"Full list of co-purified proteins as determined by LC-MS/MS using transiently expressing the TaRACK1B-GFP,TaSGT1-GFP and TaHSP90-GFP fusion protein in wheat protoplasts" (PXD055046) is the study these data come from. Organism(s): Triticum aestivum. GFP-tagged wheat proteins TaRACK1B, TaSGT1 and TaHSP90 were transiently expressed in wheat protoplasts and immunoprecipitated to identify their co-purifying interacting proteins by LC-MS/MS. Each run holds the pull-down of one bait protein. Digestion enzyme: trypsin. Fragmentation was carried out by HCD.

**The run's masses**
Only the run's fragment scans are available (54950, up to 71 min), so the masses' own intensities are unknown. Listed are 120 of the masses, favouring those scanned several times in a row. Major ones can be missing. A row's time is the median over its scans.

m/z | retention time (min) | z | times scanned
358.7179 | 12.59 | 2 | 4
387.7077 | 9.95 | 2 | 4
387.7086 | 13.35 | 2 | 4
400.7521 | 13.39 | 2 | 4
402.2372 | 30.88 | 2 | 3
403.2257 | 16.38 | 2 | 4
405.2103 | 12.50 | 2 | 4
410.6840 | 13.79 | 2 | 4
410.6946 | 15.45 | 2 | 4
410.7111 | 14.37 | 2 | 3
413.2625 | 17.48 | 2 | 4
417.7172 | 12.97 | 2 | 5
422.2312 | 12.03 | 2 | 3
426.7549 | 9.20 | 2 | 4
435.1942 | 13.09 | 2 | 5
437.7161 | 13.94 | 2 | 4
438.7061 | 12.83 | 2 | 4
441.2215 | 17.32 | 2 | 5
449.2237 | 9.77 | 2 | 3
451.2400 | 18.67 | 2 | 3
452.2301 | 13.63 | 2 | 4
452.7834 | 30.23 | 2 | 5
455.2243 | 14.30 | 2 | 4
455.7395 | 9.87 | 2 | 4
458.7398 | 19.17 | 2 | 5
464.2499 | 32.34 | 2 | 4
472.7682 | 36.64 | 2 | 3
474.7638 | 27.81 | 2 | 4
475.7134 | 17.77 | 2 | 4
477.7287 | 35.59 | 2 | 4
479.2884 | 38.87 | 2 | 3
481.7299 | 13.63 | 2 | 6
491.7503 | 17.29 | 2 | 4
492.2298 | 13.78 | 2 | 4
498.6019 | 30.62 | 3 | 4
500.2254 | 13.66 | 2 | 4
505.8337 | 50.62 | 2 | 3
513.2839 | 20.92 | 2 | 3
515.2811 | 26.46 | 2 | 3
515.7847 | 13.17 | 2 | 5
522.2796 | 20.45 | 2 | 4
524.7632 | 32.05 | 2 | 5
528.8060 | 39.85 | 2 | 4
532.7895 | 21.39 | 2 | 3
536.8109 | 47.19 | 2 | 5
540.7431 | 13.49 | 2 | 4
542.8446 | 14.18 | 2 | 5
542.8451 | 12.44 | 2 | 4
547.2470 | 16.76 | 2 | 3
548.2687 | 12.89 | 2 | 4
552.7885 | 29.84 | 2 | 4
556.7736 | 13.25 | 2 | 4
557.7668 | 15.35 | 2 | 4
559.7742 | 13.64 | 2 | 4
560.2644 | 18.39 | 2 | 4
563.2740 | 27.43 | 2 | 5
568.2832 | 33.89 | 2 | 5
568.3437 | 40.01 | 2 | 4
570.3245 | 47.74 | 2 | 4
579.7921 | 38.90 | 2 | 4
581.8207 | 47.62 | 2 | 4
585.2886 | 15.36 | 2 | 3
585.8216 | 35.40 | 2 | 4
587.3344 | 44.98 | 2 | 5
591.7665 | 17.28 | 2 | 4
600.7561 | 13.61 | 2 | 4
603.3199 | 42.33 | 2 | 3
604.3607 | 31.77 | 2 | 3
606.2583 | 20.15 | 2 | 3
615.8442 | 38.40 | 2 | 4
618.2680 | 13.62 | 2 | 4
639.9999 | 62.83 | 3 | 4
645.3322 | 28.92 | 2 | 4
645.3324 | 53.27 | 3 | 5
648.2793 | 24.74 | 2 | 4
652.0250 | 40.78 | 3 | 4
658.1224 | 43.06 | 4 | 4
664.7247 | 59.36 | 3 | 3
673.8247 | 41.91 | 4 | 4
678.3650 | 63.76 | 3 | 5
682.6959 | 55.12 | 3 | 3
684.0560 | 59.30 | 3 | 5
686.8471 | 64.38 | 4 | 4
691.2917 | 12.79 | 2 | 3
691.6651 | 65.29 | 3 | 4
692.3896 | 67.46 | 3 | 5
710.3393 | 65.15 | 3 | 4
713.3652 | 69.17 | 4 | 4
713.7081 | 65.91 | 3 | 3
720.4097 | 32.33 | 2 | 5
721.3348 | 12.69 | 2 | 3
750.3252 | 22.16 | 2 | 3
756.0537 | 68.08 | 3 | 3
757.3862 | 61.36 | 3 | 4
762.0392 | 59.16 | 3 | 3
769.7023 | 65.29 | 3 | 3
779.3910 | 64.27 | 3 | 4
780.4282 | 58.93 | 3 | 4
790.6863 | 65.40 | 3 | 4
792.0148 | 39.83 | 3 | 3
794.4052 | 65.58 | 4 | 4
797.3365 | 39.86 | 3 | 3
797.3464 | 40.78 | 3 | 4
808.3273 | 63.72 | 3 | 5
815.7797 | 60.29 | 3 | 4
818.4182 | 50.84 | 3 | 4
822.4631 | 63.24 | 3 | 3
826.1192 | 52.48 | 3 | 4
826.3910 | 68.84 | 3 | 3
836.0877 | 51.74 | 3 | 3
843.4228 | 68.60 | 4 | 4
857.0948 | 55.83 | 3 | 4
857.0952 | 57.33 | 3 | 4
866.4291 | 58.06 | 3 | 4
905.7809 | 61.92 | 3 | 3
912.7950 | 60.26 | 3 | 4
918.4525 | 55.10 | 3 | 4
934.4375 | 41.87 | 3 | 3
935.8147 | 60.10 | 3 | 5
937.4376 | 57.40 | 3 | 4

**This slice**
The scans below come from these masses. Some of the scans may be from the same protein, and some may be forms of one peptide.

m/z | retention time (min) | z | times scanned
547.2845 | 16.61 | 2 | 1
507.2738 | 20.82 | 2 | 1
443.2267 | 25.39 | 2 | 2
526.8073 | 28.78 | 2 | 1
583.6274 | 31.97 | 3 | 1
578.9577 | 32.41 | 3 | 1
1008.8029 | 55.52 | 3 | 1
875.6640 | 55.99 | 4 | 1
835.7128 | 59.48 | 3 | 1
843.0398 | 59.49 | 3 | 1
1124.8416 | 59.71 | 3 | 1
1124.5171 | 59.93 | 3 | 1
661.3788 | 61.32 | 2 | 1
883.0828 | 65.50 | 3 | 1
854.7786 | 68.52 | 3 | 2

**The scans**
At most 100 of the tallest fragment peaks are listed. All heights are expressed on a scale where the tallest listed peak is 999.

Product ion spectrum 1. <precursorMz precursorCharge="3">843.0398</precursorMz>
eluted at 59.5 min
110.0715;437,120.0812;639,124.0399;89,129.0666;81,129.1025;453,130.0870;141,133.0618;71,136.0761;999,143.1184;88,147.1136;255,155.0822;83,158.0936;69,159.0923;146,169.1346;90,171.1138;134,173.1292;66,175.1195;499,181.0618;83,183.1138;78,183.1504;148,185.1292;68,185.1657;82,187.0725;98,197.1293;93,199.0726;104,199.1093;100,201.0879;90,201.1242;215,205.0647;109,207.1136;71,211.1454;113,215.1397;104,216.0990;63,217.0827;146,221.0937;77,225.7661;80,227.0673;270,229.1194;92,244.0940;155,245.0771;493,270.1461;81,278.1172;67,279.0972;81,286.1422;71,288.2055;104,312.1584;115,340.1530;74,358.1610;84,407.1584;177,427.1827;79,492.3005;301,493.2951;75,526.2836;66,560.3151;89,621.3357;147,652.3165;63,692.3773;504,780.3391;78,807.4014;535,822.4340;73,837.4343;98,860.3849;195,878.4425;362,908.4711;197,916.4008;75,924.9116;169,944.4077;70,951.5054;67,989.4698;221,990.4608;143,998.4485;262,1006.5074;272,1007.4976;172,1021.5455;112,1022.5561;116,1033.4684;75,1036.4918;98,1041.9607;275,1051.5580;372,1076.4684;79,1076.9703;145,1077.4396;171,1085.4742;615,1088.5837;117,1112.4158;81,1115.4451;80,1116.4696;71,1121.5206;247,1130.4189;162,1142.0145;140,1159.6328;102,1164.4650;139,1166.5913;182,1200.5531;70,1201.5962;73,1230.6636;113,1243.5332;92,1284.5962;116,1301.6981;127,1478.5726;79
Peak assignments:
imm F	120.0812
imm Y	136.0761
y1-NH3	158.0936
internal-IS-CO	173.1292
y1	175.1195
internal-IS-H2O	183.1138
internal-AD	187.0725
internal-AE	201.0879
internal-IS	201.1242
internal-EN-CO	216.0990
a2	217.0827
b2-H2O	227.0673
internal-DI	229.1194
internal-EN	244.0940
b2	245.0771
internal-YD	279.0972
y2	288.2055
b3-H2O	340.1530
b3	358.1610
internal-YDQ	407.1584
b4-H2O	427.1827
y4	492.3005
y5	621.3357
y6	692.3773
y7	807.4014
y15(2+)	860.3849
y8	878.4425
y16-NH3(2+)	916.4008
y16(2+)	924.9116
y9-NH3	989.4698
y17(2+)	998.4485
y9	1006.5074
y18(2+)	1041.9607
y19-H2O(2+)	1076.4684
y19-NH3(2+)	1076.9703
y19(2+)	1085.4742
b10-H2O	1112.4158
y10	1121.5206
b10	1130.4189
y20(2+)	1142.0145
b11	1243.5332
y11	1284.5962
Ranked matches:
  EDISSFENGEIYDQADAEGFIR, carrying a sodium ion in place of a proton (+21.982 Da) at an undetermined site 0.90
Source protein: argininosuccinate synthase (LOC123181902, A0A3B5ZVJ2)

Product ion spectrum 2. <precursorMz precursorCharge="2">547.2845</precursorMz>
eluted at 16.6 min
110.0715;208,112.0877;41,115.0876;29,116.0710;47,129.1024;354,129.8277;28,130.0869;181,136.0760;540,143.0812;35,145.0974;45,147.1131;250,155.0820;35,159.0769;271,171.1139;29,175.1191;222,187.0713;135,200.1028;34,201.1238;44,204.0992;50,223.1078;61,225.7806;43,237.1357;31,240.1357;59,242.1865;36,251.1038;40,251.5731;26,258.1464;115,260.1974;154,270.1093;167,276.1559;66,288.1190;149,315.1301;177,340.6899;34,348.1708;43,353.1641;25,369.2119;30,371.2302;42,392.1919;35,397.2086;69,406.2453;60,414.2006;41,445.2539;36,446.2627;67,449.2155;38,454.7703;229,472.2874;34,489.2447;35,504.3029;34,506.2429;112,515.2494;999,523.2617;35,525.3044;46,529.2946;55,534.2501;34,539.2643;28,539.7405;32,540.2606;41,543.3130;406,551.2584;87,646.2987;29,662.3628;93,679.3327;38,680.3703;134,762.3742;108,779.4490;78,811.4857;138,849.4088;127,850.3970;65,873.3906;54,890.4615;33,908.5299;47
Peak assignments:
imm H	110.0715
y1-H2O	129.1024
y1-NH3	130.0869
y1	147.1131
a2	159.0769
b2	187.0713
y2-H2O	258.1464
y2	276.1559
b3	315.1301
y6(2+)	340.6899
y3-H2O	371.2302
internal-PGIE	397.2086
b4	414.2006
y8-H2O(2+)	445.2539
y4	446.2627
a5	523.2617
y5-H2O	525.3044
y5	543.3130
b5	551.2584
y6-H2O	662.3628
y6	680.3703
y7	779.4490
Ranked matches:
  DAQVHPGIEK 0.99
Source protein: Tudor domain-containing protein (LOC123150214, A0A3B6RGR4)

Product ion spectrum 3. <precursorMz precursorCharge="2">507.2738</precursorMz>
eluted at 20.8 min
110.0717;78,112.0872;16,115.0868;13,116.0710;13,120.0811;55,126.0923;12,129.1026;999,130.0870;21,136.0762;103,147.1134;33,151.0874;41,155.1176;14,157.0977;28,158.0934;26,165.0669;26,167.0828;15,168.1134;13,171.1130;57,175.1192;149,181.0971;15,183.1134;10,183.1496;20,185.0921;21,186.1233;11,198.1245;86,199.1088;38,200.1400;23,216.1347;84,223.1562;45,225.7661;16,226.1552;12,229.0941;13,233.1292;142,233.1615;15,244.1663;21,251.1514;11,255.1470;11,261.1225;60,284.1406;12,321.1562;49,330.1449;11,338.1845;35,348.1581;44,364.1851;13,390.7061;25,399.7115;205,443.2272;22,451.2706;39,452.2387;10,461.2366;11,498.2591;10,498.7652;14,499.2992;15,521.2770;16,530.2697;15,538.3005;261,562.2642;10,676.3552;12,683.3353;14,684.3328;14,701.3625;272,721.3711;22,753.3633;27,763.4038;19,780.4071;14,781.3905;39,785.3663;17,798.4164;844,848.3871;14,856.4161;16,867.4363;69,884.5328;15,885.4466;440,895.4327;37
Peak assignments:
imm R-NH3	112.0872
imm Y	136.0762
internal-SP-CO	157.0977
y1-NH3	158.0934
internal-SP-H2O	167.0828
y1	175.1192
internal-SP	185.0921
b2-H2O	198.1245
b2-NH3	199.1088
b2	216.1347
internal-PY-CO	233.1292
internal-PY	261.1225
y2-NH3	321.1562
internal-SPY-H2O	330.1449
y2	338.1845
internal-SPY	348.1581
internal-YSL	364.1851
y6-H2O(2+)	390.7061
y6(2+)	399.7115
y7(2+)	443.2272
y3	451.2706
internal-PYSL	461.2366
parent-NH3(2+)	498.7652
y4-NH3	521.2770
y4	538.3005
y5-NH3	684.3328
y5	701.3625
y6-H2O	780.4071
y6-NH3	781.3905
y6	798.4164
y7-H2O	867.4363
y7	885.4466
Ranked matches:
  KSPYSLYR 0.99
Source protein: argininosuccinate synthase (LOC123181902, A0A3B5ZVJ2)

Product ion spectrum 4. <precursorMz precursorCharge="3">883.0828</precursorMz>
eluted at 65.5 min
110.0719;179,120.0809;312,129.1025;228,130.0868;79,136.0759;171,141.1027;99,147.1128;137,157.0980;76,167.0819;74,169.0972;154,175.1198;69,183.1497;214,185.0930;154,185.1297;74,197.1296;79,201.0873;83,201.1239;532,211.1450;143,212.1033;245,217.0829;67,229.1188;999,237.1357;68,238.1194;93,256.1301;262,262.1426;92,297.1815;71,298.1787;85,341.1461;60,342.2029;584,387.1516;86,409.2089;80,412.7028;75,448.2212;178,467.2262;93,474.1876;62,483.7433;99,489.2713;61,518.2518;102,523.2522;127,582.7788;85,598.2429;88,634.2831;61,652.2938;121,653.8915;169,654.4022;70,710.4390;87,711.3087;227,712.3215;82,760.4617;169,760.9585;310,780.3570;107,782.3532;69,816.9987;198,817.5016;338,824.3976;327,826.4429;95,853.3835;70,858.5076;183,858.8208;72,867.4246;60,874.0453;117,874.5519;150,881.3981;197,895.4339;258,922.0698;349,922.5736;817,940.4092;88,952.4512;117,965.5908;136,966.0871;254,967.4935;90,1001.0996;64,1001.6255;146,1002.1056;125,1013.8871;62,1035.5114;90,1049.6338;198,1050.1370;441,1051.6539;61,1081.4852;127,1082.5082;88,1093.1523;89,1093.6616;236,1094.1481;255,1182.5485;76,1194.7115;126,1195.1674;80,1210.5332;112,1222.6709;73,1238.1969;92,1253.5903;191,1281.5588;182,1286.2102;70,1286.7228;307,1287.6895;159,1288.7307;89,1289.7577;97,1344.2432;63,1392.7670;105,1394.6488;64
Peak assignments:
imm H	110.0719
imm F	120.0809
y1-H2O	129.1025
y1-NH3	130.0868
y1	147.1128
b2	237.1357
y2	262.1426
y3	409.2089
b7(2+)	412.7028
b8(2+)	448.2212
b9(2+)	483.7433
b10-H2O(2+)	518.2518
y4	523.2522
b11-H2O(2+)	582.7788
y5-H2O	634.2831
y5	652.2938
b6	711.3087
y6	780.3570
b7	824.3976
y7	881.3981
b8	895.4339
y8	952.4512
b10-H2O	1035.5114
y9	1081.4852
y20-NH3(2+)	1082.5082
b11	1182.5485
y10	1210.5332
b12	1253.5903
y11	1281.5588
y12	1394.6488
Ranked matches:
  VHDDMLLAASEALAEEATQENFDK 0.90
Source protein: Malic enzyme (CFC21_010925, A0A9R1DM05)

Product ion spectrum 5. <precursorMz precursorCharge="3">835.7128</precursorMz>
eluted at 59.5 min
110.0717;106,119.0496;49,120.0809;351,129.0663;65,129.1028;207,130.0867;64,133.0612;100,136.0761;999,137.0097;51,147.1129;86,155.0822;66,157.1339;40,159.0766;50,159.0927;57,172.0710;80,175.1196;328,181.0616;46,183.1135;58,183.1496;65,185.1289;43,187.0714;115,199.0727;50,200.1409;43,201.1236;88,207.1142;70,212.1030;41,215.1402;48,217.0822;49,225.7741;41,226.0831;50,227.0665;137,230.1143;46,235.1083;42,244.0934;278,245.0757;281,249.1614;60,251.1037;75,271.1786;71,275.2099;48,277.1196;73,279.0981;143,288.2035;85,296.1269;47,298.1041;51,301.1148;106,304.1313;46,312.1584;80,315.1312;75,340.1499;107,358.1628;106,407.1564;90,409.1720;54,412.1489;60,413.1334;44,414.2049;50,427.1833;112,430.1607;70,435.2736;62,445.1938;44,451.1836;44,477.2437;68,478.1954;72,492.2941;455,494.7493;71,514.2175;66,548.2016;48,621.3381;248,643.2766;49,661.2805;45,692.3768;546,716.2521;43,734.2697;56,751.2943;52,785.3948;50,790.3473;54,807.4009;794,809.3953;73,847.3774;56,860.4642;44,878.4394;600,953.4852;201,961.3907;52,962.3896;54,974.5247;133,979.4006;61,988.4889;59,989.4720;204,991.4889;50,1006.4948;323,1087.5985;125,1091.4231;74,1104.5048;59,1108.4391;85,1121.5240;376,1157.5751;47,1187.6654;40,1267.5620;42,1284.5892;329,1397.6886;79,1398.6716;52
Relative to scan 1, the neutral mass is about 21.98 Da lighter. Shared peaks include that scan's y4, y5, y6, y7, y8, y9, y10 and y11. Shifted by that mass: scan 1's b10 to 1108.4391.
Peak assignments:
imm F	120.0809
imm Y	136.0761
internal-GE-CO	159.0766
internal-NG	172.0710
y1	175.1196
internal-IS-H2O	183.1135
internal-GE	187.0714
internal-IS	201.1236
internal-SF-CO	207.1142
a2	217.0822
internal-EN-H2O	226.0831
b2-H2O	227.0665
internal-SF	235.1083
internal-EN	244.0934
b2	245.0757
internal-YD-CO	251.1037
y2-NH3	271.1786
internal-FE	277.1196
internal-YD	279.0981
y2	288.2035
internal-ENG	301.1148
internal-DQA	315.1312
b3-H2O	340.1499
b3	358.1628
internal-YDQ	407.1564
b4-H2O	427.1833
internal-ENGE	430.1607
y3	435.2736
b4	445.1938
internal-SSFE	451.1836
internal-SFEN	478.1954
y4	492.2941
y9-H2O(2+)	494.7493
b5-H2O	514.2175
y5	621.3381
b6-H2O	661.2805
y6	692.3768
y7	807.4009
y8	878.4394
b9-H2O	961.3907
b9-H2O M+1	962.3896
b9	979.4006
y9-H2O	988.4889
y9-NH3	989.4720
y9	1006.4948
b10-NH3	1091.4231
y10-NH3	1104.5048
b10	1108.4391
y10	1121.5240
y11-NH3	1267.5620
y11	1284.5892
y12	1397.6886
Ranked matches:
  EDISSFENGEIYDQADAEGFIR 0.90
Source protein: argininosuccinate synthase (LOC123181902, A0A3B5ZVJ2)

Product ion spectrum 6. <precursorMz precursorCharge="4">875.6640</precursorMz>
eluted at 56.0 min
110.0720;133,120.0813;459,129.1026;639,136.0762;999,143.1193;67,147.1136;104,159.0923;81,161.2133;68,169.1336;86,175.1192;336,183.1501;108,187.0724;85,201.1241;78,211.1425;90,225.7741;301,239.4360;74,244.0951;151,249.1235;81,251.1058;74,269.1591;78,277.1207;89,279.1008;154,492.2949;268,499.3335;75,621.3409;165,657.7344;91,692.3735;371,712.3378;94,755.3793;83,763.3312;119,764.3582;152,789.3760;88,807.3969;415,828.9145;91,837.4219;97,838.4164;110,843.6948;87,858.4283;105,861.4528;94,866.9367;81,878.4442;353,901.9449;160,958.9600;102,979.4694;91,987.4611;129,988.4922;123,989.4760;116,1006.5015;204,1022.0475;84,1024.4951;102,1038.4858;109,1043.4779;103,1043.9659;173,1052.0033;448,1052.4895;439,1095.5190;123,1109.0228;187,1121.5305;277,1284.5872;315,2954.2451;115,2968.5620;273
Compared with scan 5, this peptide measures about 994.51 Da heavier. Recurring here: scan 5's y4, y5, y6, y7, y8, y9, y10 and y11.
Peak assignments:
imm F	120.0813
imm Y	136.0762
y1	175.1192
internal-GE	187.0724
internal-SL	201.1241
internal-EN	244.0951
internal-FE-CO	249.1235
internal-YS	251.1058
internal-FE	277.1207
internal-YD	279.1008
y4	492.2949
y5	621.3409
y6	692.3735
b13-NH3(2+)	755.3793
y7-H2O	789.3760
y7	807.3969
b14-NH3(2+)	828.9145
b14(2+)	837.4219
y8	878.4442
b15(2+)	901.9449
b16(2+)	958.9600
b17(2+)	987.4611
y9-H2O	988.4922
y9-NH3	989.4760
y9	1006.5015
b18-NH3(2+)	1043.4779
b18(2+)	1052.0033
y28(3+)	1095.5190
y10	1121.5305
y11	1284.5872
Ranked matches:
  KSPYSLYREDISSFENGEIYDQADAEGFIR 0.99
Source protein: argininosuccinate synthase (LOC123181902, A0A3B5ZVJ2)

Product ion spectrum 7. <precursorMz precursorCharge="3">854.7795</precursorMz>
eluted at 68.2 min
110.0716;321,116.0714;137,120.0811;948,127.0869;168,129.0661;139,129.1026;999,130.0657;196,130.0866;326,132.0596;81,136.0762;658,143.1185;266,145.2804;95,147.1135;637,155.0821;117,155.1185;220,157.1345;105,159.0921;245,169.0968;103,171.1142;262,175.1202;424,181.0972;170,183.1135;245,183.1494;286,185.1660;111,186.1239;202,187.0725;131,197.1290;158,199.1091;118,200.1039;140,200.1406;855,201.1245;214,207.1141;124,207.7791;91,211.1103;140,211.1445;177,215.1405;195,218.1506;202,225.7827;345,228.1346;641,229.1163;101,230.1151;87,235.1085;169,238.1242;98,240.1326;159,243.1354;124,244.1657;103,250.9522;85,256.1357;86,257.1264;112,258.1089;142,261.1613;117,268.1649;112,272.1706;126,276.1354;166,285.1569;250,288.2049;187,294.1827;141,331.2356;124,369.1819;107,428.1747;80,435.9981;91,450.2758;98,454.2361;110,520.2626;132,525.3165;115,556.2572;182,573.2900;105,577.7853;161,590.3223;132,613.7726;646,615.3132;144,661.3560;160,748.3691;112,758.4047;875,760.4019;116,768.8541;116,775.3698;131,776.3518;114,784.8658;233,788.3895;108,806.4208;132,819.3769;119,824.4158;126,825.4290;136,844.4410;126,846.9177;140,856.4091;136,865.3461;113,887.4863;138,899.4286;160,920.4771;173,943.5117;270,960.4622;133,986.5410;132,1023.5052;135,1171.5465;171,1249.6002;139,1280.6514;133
Peak assignments: -
Ranked matches: not identified

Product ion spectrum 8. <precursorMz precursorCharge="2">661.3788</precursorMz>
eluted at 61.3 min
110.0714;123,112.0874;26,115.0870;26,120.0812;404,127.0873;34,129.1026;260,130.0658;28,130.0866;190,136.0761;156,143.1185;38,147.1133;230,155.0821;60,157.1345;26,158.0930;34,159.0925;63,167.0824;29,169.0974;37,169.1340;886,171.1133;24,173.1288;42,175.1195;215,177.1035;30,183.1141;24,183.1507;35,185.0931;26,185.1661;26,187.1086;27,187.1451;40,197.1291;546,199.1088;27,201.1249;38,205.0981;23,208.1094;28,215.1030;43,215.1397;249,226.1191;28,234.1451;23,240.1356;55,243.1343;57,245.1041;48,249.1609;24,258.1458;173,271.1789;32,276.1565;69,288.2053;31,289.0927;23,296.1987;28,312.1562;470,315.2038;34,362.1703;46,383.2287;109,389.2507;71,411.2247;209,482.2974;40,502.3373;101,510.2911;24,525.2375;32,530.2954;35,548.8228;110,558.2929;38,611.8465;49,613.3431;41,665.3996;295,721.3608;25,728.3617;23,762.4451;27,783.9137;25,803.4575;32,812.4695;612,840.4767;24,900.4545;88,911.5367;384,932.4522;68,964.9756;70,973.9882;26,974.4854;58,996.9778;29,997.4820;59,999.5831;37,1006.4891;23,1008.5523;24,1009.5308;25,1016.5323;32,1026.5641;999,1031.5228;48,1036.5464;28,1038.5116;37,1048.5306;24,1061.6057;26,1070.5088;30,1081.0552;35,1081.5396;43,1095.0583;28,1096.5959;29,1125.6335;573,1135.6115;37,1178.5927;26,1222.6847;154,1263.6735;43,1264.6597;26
Peak assignments:
imm R-NH3	112.0874
imm F	120.0812
imm Y	136.0761
y1-NH3	158.0930
a2	169.1340
y1	175.1195
internal-VD-CO	187.1086
internal-LT-CO	187.1451
b2	197.1291
internal-VD	215.1030
internal-LT	215.1397
y2-NH3	271.1789
y2	288.2053
b3	296.1987
internal-PVD	312.1562
internal-DVF	362.1703
a4	383.2287
y3	389.2507
b4	411.2247
a5	482.2974
y4	502.3373
b5	510.2911
internal-DVFY	525.2375
internal-PVDVF	558.2929
y10(2+)	611.8465
y5	665.3996
internal-PVDVFY	721.3608
y6	812.4695
y7	911.5367
y8-H2O	1008.5523
y8-NH3	1009.5308
y8	1026.5641
y9	1125.6335
y10	1222.6847
Ranked matches:
  VPVDVFYLTLR 0.99
Source protein: Tudor domain-containing protein (LOC123150214, A0A3B6RGR4)

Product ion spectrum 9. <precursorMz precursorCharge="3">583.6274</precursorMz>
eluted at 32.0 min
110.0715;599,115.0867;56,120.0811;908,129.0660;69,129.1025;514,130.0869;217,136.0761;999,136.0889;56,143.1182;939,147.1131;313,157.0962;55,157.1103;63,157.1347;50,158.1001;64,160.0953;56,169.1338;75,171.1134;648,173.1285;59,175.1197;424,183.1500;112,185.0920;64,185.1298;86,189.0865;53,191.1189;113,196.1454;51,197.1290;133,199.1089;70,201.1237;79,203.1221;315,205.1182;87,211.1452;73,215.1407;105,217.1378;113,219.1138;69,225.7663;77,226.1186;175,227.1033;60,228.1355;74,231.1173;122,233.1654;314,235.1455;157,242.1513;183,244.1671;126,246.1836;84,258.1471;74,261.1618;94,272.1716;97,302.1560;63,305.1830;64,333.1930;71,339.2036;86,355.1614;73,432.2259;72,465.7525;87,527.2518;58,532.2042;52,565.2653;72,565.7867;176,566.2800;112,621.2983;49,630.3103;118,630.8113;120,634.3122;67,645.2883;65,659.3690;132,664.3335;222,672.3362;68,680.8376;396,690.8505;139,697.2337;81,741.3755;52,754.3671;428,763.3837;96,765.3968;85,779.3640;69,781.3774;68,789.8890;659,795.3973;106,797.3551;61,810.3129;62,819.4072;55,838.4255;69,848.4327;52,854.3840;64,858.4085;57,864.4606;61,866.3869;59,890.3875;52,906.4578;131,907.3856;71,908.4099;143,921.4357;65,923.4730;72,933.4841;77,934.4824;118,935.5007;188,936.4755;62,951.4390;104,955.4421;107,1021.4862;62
Peak assignments:
imm H	110.0715
imm F	120.0811
imm Y	136.0761
a2	143.1182
y1-H2O	157.1103
internal-LA-CO	157.1347
b2	171.1134
y1	175.1197
internal-LA	185.1298
internal-AF-CO	191.1189
internal-AF	219.1138
b3	242.1513
y7(2+)	465.7525
y9(2+)	565.7867
y10-H2O(2+)	621.2983
y10(2+)	630.3103
y10(2+) M+1	630.8113
y5	659.3690
b7-H2O	672.3362
y11(2+)	680.8376
y12(2+)	754.3671
b14-NH3(2+)	779.3640
y13-NH3(2+)	781.3774
y13(2+)	789.8890
Ranked matches:
  GLAFTEAERDAHYIR 0.90
Source protein: a variant or close relative of Malic enzyme (CFC21_010925, A0A9R1DM05)

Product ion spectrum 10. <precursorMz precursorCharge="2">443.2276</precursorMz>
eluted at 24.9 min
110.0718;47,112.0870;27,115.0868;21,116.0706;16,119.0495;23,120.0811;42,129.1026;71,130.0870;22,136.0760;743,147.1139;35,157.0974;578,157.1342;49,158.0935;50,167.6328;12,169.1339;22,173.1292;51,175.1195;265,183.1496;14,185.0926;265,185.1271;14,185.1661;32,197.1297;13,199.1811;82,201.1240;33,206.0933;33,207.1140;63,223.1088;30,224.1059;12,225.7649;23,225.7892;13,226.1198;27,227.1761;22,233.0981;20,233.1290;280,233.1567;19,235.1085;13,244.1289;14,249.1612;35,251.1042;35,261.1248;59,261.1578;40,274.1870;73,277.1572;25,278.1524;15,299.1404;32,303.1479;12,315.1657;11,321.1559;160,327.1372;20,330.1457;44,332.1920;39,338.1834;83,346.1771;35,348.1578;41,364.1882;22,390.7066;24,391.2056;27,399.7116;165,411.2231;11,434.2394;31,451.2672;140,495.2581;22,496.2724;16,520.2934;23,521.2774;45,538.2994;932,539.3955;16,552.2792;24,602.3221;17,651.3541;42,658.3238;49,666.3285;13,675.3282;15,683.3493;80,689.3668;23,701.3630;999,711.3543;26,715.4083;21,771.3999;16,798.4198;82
Compared with scan 3, this peptide measures about 128.09 Da lighter. Recurring here: scan 3's y1, y2, y3, y4, y5, y6 and y6(2+).
Peak assignments:
imm R-NH3	112.0870
imm Y	136.0760
a2	157.0974
y1-NH3	158.0935
internal-SL-CO	173.1292
y1	175.1195
b2	185.0926
internal-SL	201.1240
internal-YS-CO	223.1088
internal-PY-CO	233.1290
internal-LY-CO	249.1612
internal-YS	251.1042
internal-PY	261.1248
internal-LY	277.1572
y2-NH3	321.1559
b3-H2O	330.1457
y2	338.1834
internal-YSL-H2O	346.1771
b3	348.1578
internal-YSL	364.1882
y6-H2O(2+)	390.7066
y6(2+)	399.7116
y3-NH3	434.2394
y3	451.2672
y4-H2O	520.2934
y4-NH3	521.2774
y4	538.2994
y5-H2O	683.3493
y5	701.3630
y6	798.4198
Ranked matches:
  SPYSLYR 0.99
Source protein: argininosuccinate synthase (LOC123181902, A0A3B5ZVJ2)

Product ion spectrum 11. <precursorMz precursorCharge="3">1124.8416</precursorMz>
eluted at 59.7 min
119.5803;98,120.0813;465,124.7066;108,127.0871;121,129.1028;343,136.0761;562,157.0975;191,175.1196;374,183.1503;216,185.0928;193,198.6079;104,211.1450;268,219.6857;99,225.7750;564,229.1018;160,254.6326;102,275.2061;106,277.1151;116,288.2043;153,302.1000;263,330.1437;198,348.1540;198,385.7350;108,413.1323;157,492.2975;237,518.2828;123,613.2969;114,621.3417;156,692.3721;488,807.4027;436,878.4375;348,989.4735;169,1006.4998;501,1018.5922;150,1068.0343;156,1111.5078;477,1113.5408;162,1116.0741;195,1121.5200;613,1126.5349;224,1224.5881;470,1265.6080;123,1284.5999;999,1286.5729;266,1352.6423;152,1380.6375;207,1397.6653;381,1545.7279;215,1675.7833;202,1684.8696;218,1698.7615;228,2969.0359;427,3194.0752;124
Relative to scan 6, the neutral mass is about 127.12 Da lighter. Recurring here: scan 6's y4, y5, y6, y7, y8, y9, y10 and y11.
Peak assignments:
imm F	120.0813
imm Y	136.0761
a2	157.0975
y1	175.1196
b2	185.0928
y2	288.2043
internal-EN(+0.98)G	302.1000
b3-H2O	330.1437
b3	348.1540
y4	492.2975
y5	621.3417
y6	692.3721
y7	807.4027
y8	878.4375
y9-NH3	989.4735
y9	1006.4998
b9	1111.5078
y10	1121.5200
b10	1224.5881
y11	1284.5999
b12-H2O	1380.6375
y12	1397.6653
b13	1545.7279
y15	1698.7615
Ranked matches:
  SPYSLYREDISSFEN(+0.98)GEIYDQADAEGFIR 0.90
Source protein: argininosuccinate synthase (LOC123181902, A0A3B5ZVJ2)

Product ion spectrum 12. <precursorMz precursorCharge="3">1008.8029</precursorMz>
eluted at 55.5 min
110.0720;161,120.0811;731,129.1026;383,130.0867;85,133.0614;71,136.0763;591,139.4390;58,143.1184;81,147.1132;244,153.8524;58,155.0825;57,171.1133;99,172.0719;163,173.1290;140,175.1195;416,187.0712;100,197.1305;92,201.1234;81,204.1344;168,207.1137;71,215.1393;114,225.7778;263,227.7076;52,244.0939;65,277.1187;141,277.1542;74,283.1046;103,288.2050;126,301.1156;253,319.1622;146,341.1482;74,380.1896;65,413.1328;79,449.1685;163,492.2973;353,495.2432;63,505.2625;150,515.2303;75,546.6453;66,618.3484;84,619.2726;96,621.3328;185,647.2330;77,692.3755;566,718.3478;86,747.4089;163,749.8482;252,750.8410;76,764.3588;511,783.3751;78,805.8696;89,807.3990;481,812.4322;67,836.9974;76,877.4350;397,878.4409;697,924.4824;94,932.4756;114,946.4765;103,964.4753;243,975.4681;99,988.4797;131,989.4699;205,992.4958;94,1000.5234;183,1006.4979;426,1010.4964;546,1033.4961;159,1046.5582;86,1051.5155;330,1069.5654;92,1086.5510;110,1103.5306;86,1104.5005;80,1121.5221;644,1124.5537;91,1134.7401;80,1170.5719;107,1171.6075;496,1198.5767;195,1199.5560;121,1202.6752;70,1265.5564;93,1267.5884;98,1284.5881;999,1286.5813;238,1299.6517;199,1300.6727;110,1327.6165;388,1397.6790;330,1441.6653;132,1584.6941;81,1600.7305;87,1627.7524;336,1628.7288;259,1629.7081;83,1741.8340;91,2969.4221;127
Compared with scan 6, the neutral mass is about 475.24 Da lighter. The peaks in common include that scan's y4, y5, y6, y7, y8, y9, y10 and y11. Shifted by that mass, divided by the ion's charge: scan 6's b17(2+) to 749.8482 (b13(2+) here).
Peak assignments:
imm F	120.0811
imm Y	136.0763
internal-NG	172.0719
a2	173.1290
y1	175.1195
internal-GE	187.0712
b2	201.1234
internal-EN	244.0939
internal-FE	277.1187
internal-LY	277.1542
internal-ENG-H2O	283.1046
y2	288.2050
internal-ENG	301.1156
y4	492.2973
y9-NH3(2+)	495.2432
y5	621.3328
y6	692.3755
b13(2+)	749.8482
b6	764.3588
y14-H2O(2+)	783.3751
y7	807.3990
b7	877.4350
y8	878.4409
b8-H2O	946.4765
b8	964.4753
y9-H2O	988.4797
y9-NH3	989.4699
y9	1006.4979
b9-H2O	1033.4961
b9	1051.5155
y10-H2O	1103.5306
y10-NH3	1104.5005
y10	1121.5221
b10	1198.5767
y11	1284.5881
b23-H2O(2+)	1286.5813
b11	1327.6165
y12	1397.6790
b12	1441.6653
b14	1627.7524
Ranked matches:
  SLYREDISSFENGEIYDQADAEGFIR 0.99
Source protein: argininosuccinate synthase (LOC123181902, A0A3B5ZVJ2)

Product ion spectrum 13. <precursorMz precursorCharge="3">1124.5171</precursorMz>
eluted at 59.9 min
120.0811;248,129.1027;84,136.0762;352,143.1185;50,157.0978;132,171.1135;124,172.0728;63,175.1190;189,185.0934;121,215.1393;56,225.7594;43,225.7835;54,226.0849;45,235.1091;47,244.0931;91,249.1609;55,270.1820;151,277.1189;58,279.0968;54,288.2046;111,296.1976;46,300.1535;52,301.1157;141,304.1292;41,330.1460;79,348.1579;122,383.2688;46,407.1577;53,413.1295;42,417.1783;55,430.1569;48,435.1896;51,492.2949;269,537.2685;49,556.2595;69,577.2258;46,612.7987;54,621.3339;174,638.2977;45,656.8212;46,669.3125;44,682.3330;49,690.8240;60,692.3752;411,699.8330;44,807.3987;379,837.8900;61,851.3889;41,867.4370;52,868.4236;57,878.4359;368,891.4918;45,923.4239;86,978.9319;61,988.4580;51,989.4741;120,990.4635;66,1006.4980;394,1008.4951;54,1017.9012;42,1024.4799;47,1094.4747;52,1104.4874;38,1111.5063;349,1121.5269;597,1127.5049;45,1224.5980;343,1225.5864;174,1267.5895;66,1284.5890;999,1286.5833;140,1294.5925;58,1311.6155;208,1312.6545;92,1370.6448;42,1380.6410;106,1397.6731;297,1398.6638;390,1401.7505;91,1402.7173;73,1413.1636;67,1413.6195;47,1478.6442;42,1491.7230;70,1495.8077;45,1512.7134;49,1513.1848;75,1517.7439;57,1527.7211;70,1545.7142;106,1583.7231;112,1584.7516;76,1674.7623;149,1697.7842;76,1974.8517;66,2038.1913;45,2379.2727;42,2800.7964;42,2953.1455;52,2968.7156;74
Relative to scan 11, the neutral mass is about 0.97 Da lighter. The peaks in common include scan 11's y5, y6, y7, y8, y9, y10, y11 and y12. Shifted by that mass: scan 11's y15 to 1697.7842.
Peak assignments:
imm F	120.0811
imm Y	136.0762
a2	157.0978
internal-NG	172.0728
y1	175.1190
b2	185.0934
internal-EN-H2O	226.0849
internal-SF	235.1091
internal-EN	244.0931
internal-FE	277.1189
internal-YD	279.0968
y2	288.2046
internal-ENG	301.1157
b3-H2O	330.1460
b3	348.1579
internal-YDQ	407.1577
b4-H2O	417.1783
internal-ENGE	430.1569
b4	435.1896
y4	492.2949
b9(2+)	556.2595
b10(2+)	612.7987
y5	621.3339
b12-H2O(2+)	690.8240
y6	692.3752
b12(2+)	699.8330
y7	807.3987
b14(2+)	837.8900
b7	867.4370
y8	878.4359
b16(2+)	923.4239
b17-H2O(2+)	978.9319
y9-NH3	989.4741
y9	1006.4980
b9-NH3	1094.4747
y10-NH3	1104.4874
b9	1111.5063
y10	1121.5269
b10	1224.5980
y11	1284.5890
b11-NH3	1294.5925
b11	1311.6155
b12-H2O	1380.6410
y12	1397.6731
b12	1398.6638
y26(2+)	1512.7134
b13-H2O	1527.7211
b13	1545.7142
y14	1583.7231
b14	1674.7623
y15	1697.7842
b17	1974.8517
Ranked matches:
  SPYSLYREDISSFENGEIYDQADAEGFIR 0.99
Source protein: argininosuccinate synthase (LOC123181902, A0A3B5ZVJ2)

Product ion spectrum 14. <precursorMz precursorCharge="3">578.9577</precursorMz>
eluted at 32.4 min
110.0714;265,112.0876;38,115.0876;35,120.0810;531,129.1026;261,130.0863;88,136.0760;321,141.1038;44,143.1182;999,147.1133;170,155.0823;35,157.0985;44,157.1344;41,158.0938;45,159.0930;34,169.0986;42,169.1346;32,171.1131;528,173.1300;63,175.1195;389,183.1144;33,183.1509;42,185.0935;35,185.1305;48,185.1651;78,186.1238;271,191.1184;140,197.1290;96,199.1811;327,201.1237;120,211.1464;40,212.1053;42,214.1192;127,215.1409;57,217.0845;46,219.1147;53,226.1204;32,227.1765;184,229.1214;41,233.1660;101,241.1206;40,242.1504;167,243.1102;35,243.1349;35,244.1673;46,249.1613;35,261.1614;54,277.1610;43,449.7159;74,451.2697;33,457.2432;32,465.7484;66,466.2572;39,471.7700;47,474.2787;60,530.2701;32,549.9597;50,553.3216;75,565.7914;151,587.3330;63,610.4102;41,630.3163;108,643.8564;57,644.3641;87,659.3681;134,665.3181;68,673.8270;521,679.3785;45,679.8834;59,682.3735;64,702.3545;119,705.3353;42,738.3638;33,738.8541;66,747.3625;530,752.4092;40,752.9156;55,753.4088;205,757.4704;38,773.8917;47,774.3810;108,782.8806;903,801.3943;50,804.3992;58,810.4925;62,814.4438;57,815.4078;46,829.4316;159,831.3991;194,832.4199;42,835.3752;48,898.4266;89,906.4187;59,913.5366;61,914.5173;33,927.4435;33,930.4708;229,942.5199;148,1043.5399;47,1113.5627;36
Peak assignments:
imm H	110.0714
imm R-NH3	112.0876
imm F	120.0810
imm Y	136.0760
a2	143.1182
internal-LA-CO	157.1344
y1-NH3	158.0938
b2	171.1131
y1	175.1195
internal-LA	185.1305
internal-AF-CO	191.1184
internal-SE	217.0845
internal-AF	219.1147
b3	242.1504
y3	451.2697
y7-NH3(2+)	457.2432
y7(2+)	465.7484
y8(2+)	530.2701
y9(2+)	565.7914
y10(2+)	630.3163
y5	659.3681
y11-NH3(2+)	665.3181
y11(2+)	673.8270
y12-H2O(2+)	738.3638
y12-NH3(2+)	738.8541
y12(2+)	747.3625
y6	774.3810
y13(2+)	782.8806
y9-NH3	1113.5627
Ranked matches:
  GLAFSEAERDAHYLR 0.99
Source protein: Malic enzyme (CFC21_010925, A0A9R1DM05)

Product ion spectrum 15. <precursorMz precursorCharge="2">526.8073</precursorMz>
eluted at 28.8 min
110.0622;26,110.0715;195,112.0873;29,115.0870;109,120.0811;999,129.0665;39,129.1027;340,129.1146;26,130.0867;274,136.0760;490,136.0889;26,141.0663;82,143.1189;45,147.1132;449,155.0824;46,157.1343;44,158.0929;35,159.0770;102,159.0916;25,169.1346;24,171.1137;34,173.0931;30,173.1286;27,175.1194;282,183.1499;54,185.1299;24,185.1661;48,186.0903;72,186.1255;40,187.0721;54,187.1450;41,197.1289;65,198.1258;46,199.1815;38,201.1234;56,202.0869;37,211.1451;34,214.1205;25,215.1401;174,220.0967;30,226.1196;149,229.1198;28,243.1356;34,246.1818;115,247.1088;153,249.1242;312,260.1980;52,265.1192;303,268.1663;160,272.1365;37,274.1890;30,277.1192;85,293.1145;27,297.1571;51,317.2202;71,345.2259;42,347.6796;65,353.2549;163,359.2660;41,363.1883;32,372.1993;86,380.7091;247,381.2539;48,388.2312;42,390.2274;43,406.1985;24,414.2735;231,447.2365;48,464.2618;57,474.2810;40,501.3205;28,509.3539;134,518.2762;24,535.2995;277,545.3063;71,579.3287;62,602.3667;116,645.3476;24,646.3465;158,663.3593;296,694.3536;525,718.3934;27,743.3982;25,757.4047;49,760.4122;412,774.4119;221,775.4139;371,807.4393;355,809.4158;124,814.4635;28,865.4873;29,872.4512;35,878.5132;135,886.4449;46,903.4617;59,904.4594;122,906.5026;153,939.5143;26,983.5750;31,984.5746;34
Peak assignments:
imm R-NH3	112.0873
y1-H2O	129.1027
imm R	129.1146
y1-NH3	130.0867
y1	147.1132
a2	183.1499
b2	211.1451
y2	246.1818
b6(2+)	347.6796
y3	359.2660
b5	579.3287
b6	694.3536
b7	807.4393
a8	878.5132
b8	906.5026
Ranked matches:
  LPRPDDLVK 0.99
Source protein: Malic enzyme (CFC21_010925, A0A9R1DM05)

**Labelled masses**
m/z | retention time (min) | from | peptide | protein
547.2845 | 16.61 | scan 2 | DAQVHPGIEK | Tudor domain-containing protein (A0A3B6RGR4)
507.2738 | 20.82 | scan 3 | KSPYSLYR | argininosuccinate synthase (A0A3B5ZVJ2)
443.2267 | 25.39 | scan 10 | SPYSLYR | argininosuccinate synthase (A0A3B5ZVJ2)
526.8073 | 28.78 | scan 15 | LPRPDDLVK | Malic enzyme (A0A9R1DM05)
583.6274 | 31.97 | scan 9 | GLAFTEAERDAHYIR | a variant or close relative of Malic enzyme (A0A9R1DM05)
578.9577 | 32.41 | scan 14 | GLAFSEAERDAHYLR | Malic enzyme (A0A9R1DM05)
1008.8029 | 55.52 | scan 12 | SLYREDISSFENGEIYDQADAEGFIR | argininosuccinate synthase (A0A3B5ZVJ2)
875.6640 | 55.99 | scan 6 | KSPYSLYREDISSFENGEIYDQADAEGFIR | argininosuccinate synthase (A0A3B5ZVJ2)
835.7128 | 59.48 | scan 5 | EDISSFENGEIYDQADAEGFIR | argininosuccinate synthase (A0A3B5ZVJ2)
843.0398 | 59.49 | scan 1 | EDISSFENGEIYDQADAEGFIR + a sodium ion in place of a proton (+21.982 Da) (site open) | argininosuccinate synthase (A0A3B5ZVJ2)
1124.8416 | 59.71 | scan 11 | SPYSLYREDISSFEN(+0.98)GEIYDQADAEGFIR | argininosuccinate synthase (A0A3B5ZVJ2)
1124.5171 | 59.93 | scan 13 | SPYSLYREDISSFENGEIYDQADAEGFIR | argininosuccinate synthase (A0A3B5ZVJ2)
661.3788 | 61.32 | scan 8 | VPVDVFYLTLR | Tudor domain-containing protein (A0A3B6RGR4)
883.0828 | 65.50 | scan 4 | VHDDMLLAASEALAEEATQENFDK | Malic enzyme (A0A9R1DM05)
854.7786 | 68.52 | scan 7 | unassigned | -

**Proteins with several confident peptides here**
- Scans 1, 3, 5, 6, 10, 11, 12 and 13: 6 peptides of argininosuccinate synthase (LOC123181902, A0A3B5ZVJ2). These scans cover residues 430-459 of its 475 residues.
- Scans 2 and 8: 2 peptides of Tudor domain-containing protein (LOC123150214, A0A3B6RGR4). These scans cover residues 849-858 and 905-915 of its 1641 residues.
- Scans 4, 9, 14 and 15: 4 peptides of Malic enzyme (CFC21_010925, A0A9R1DM05) or of its close relatives.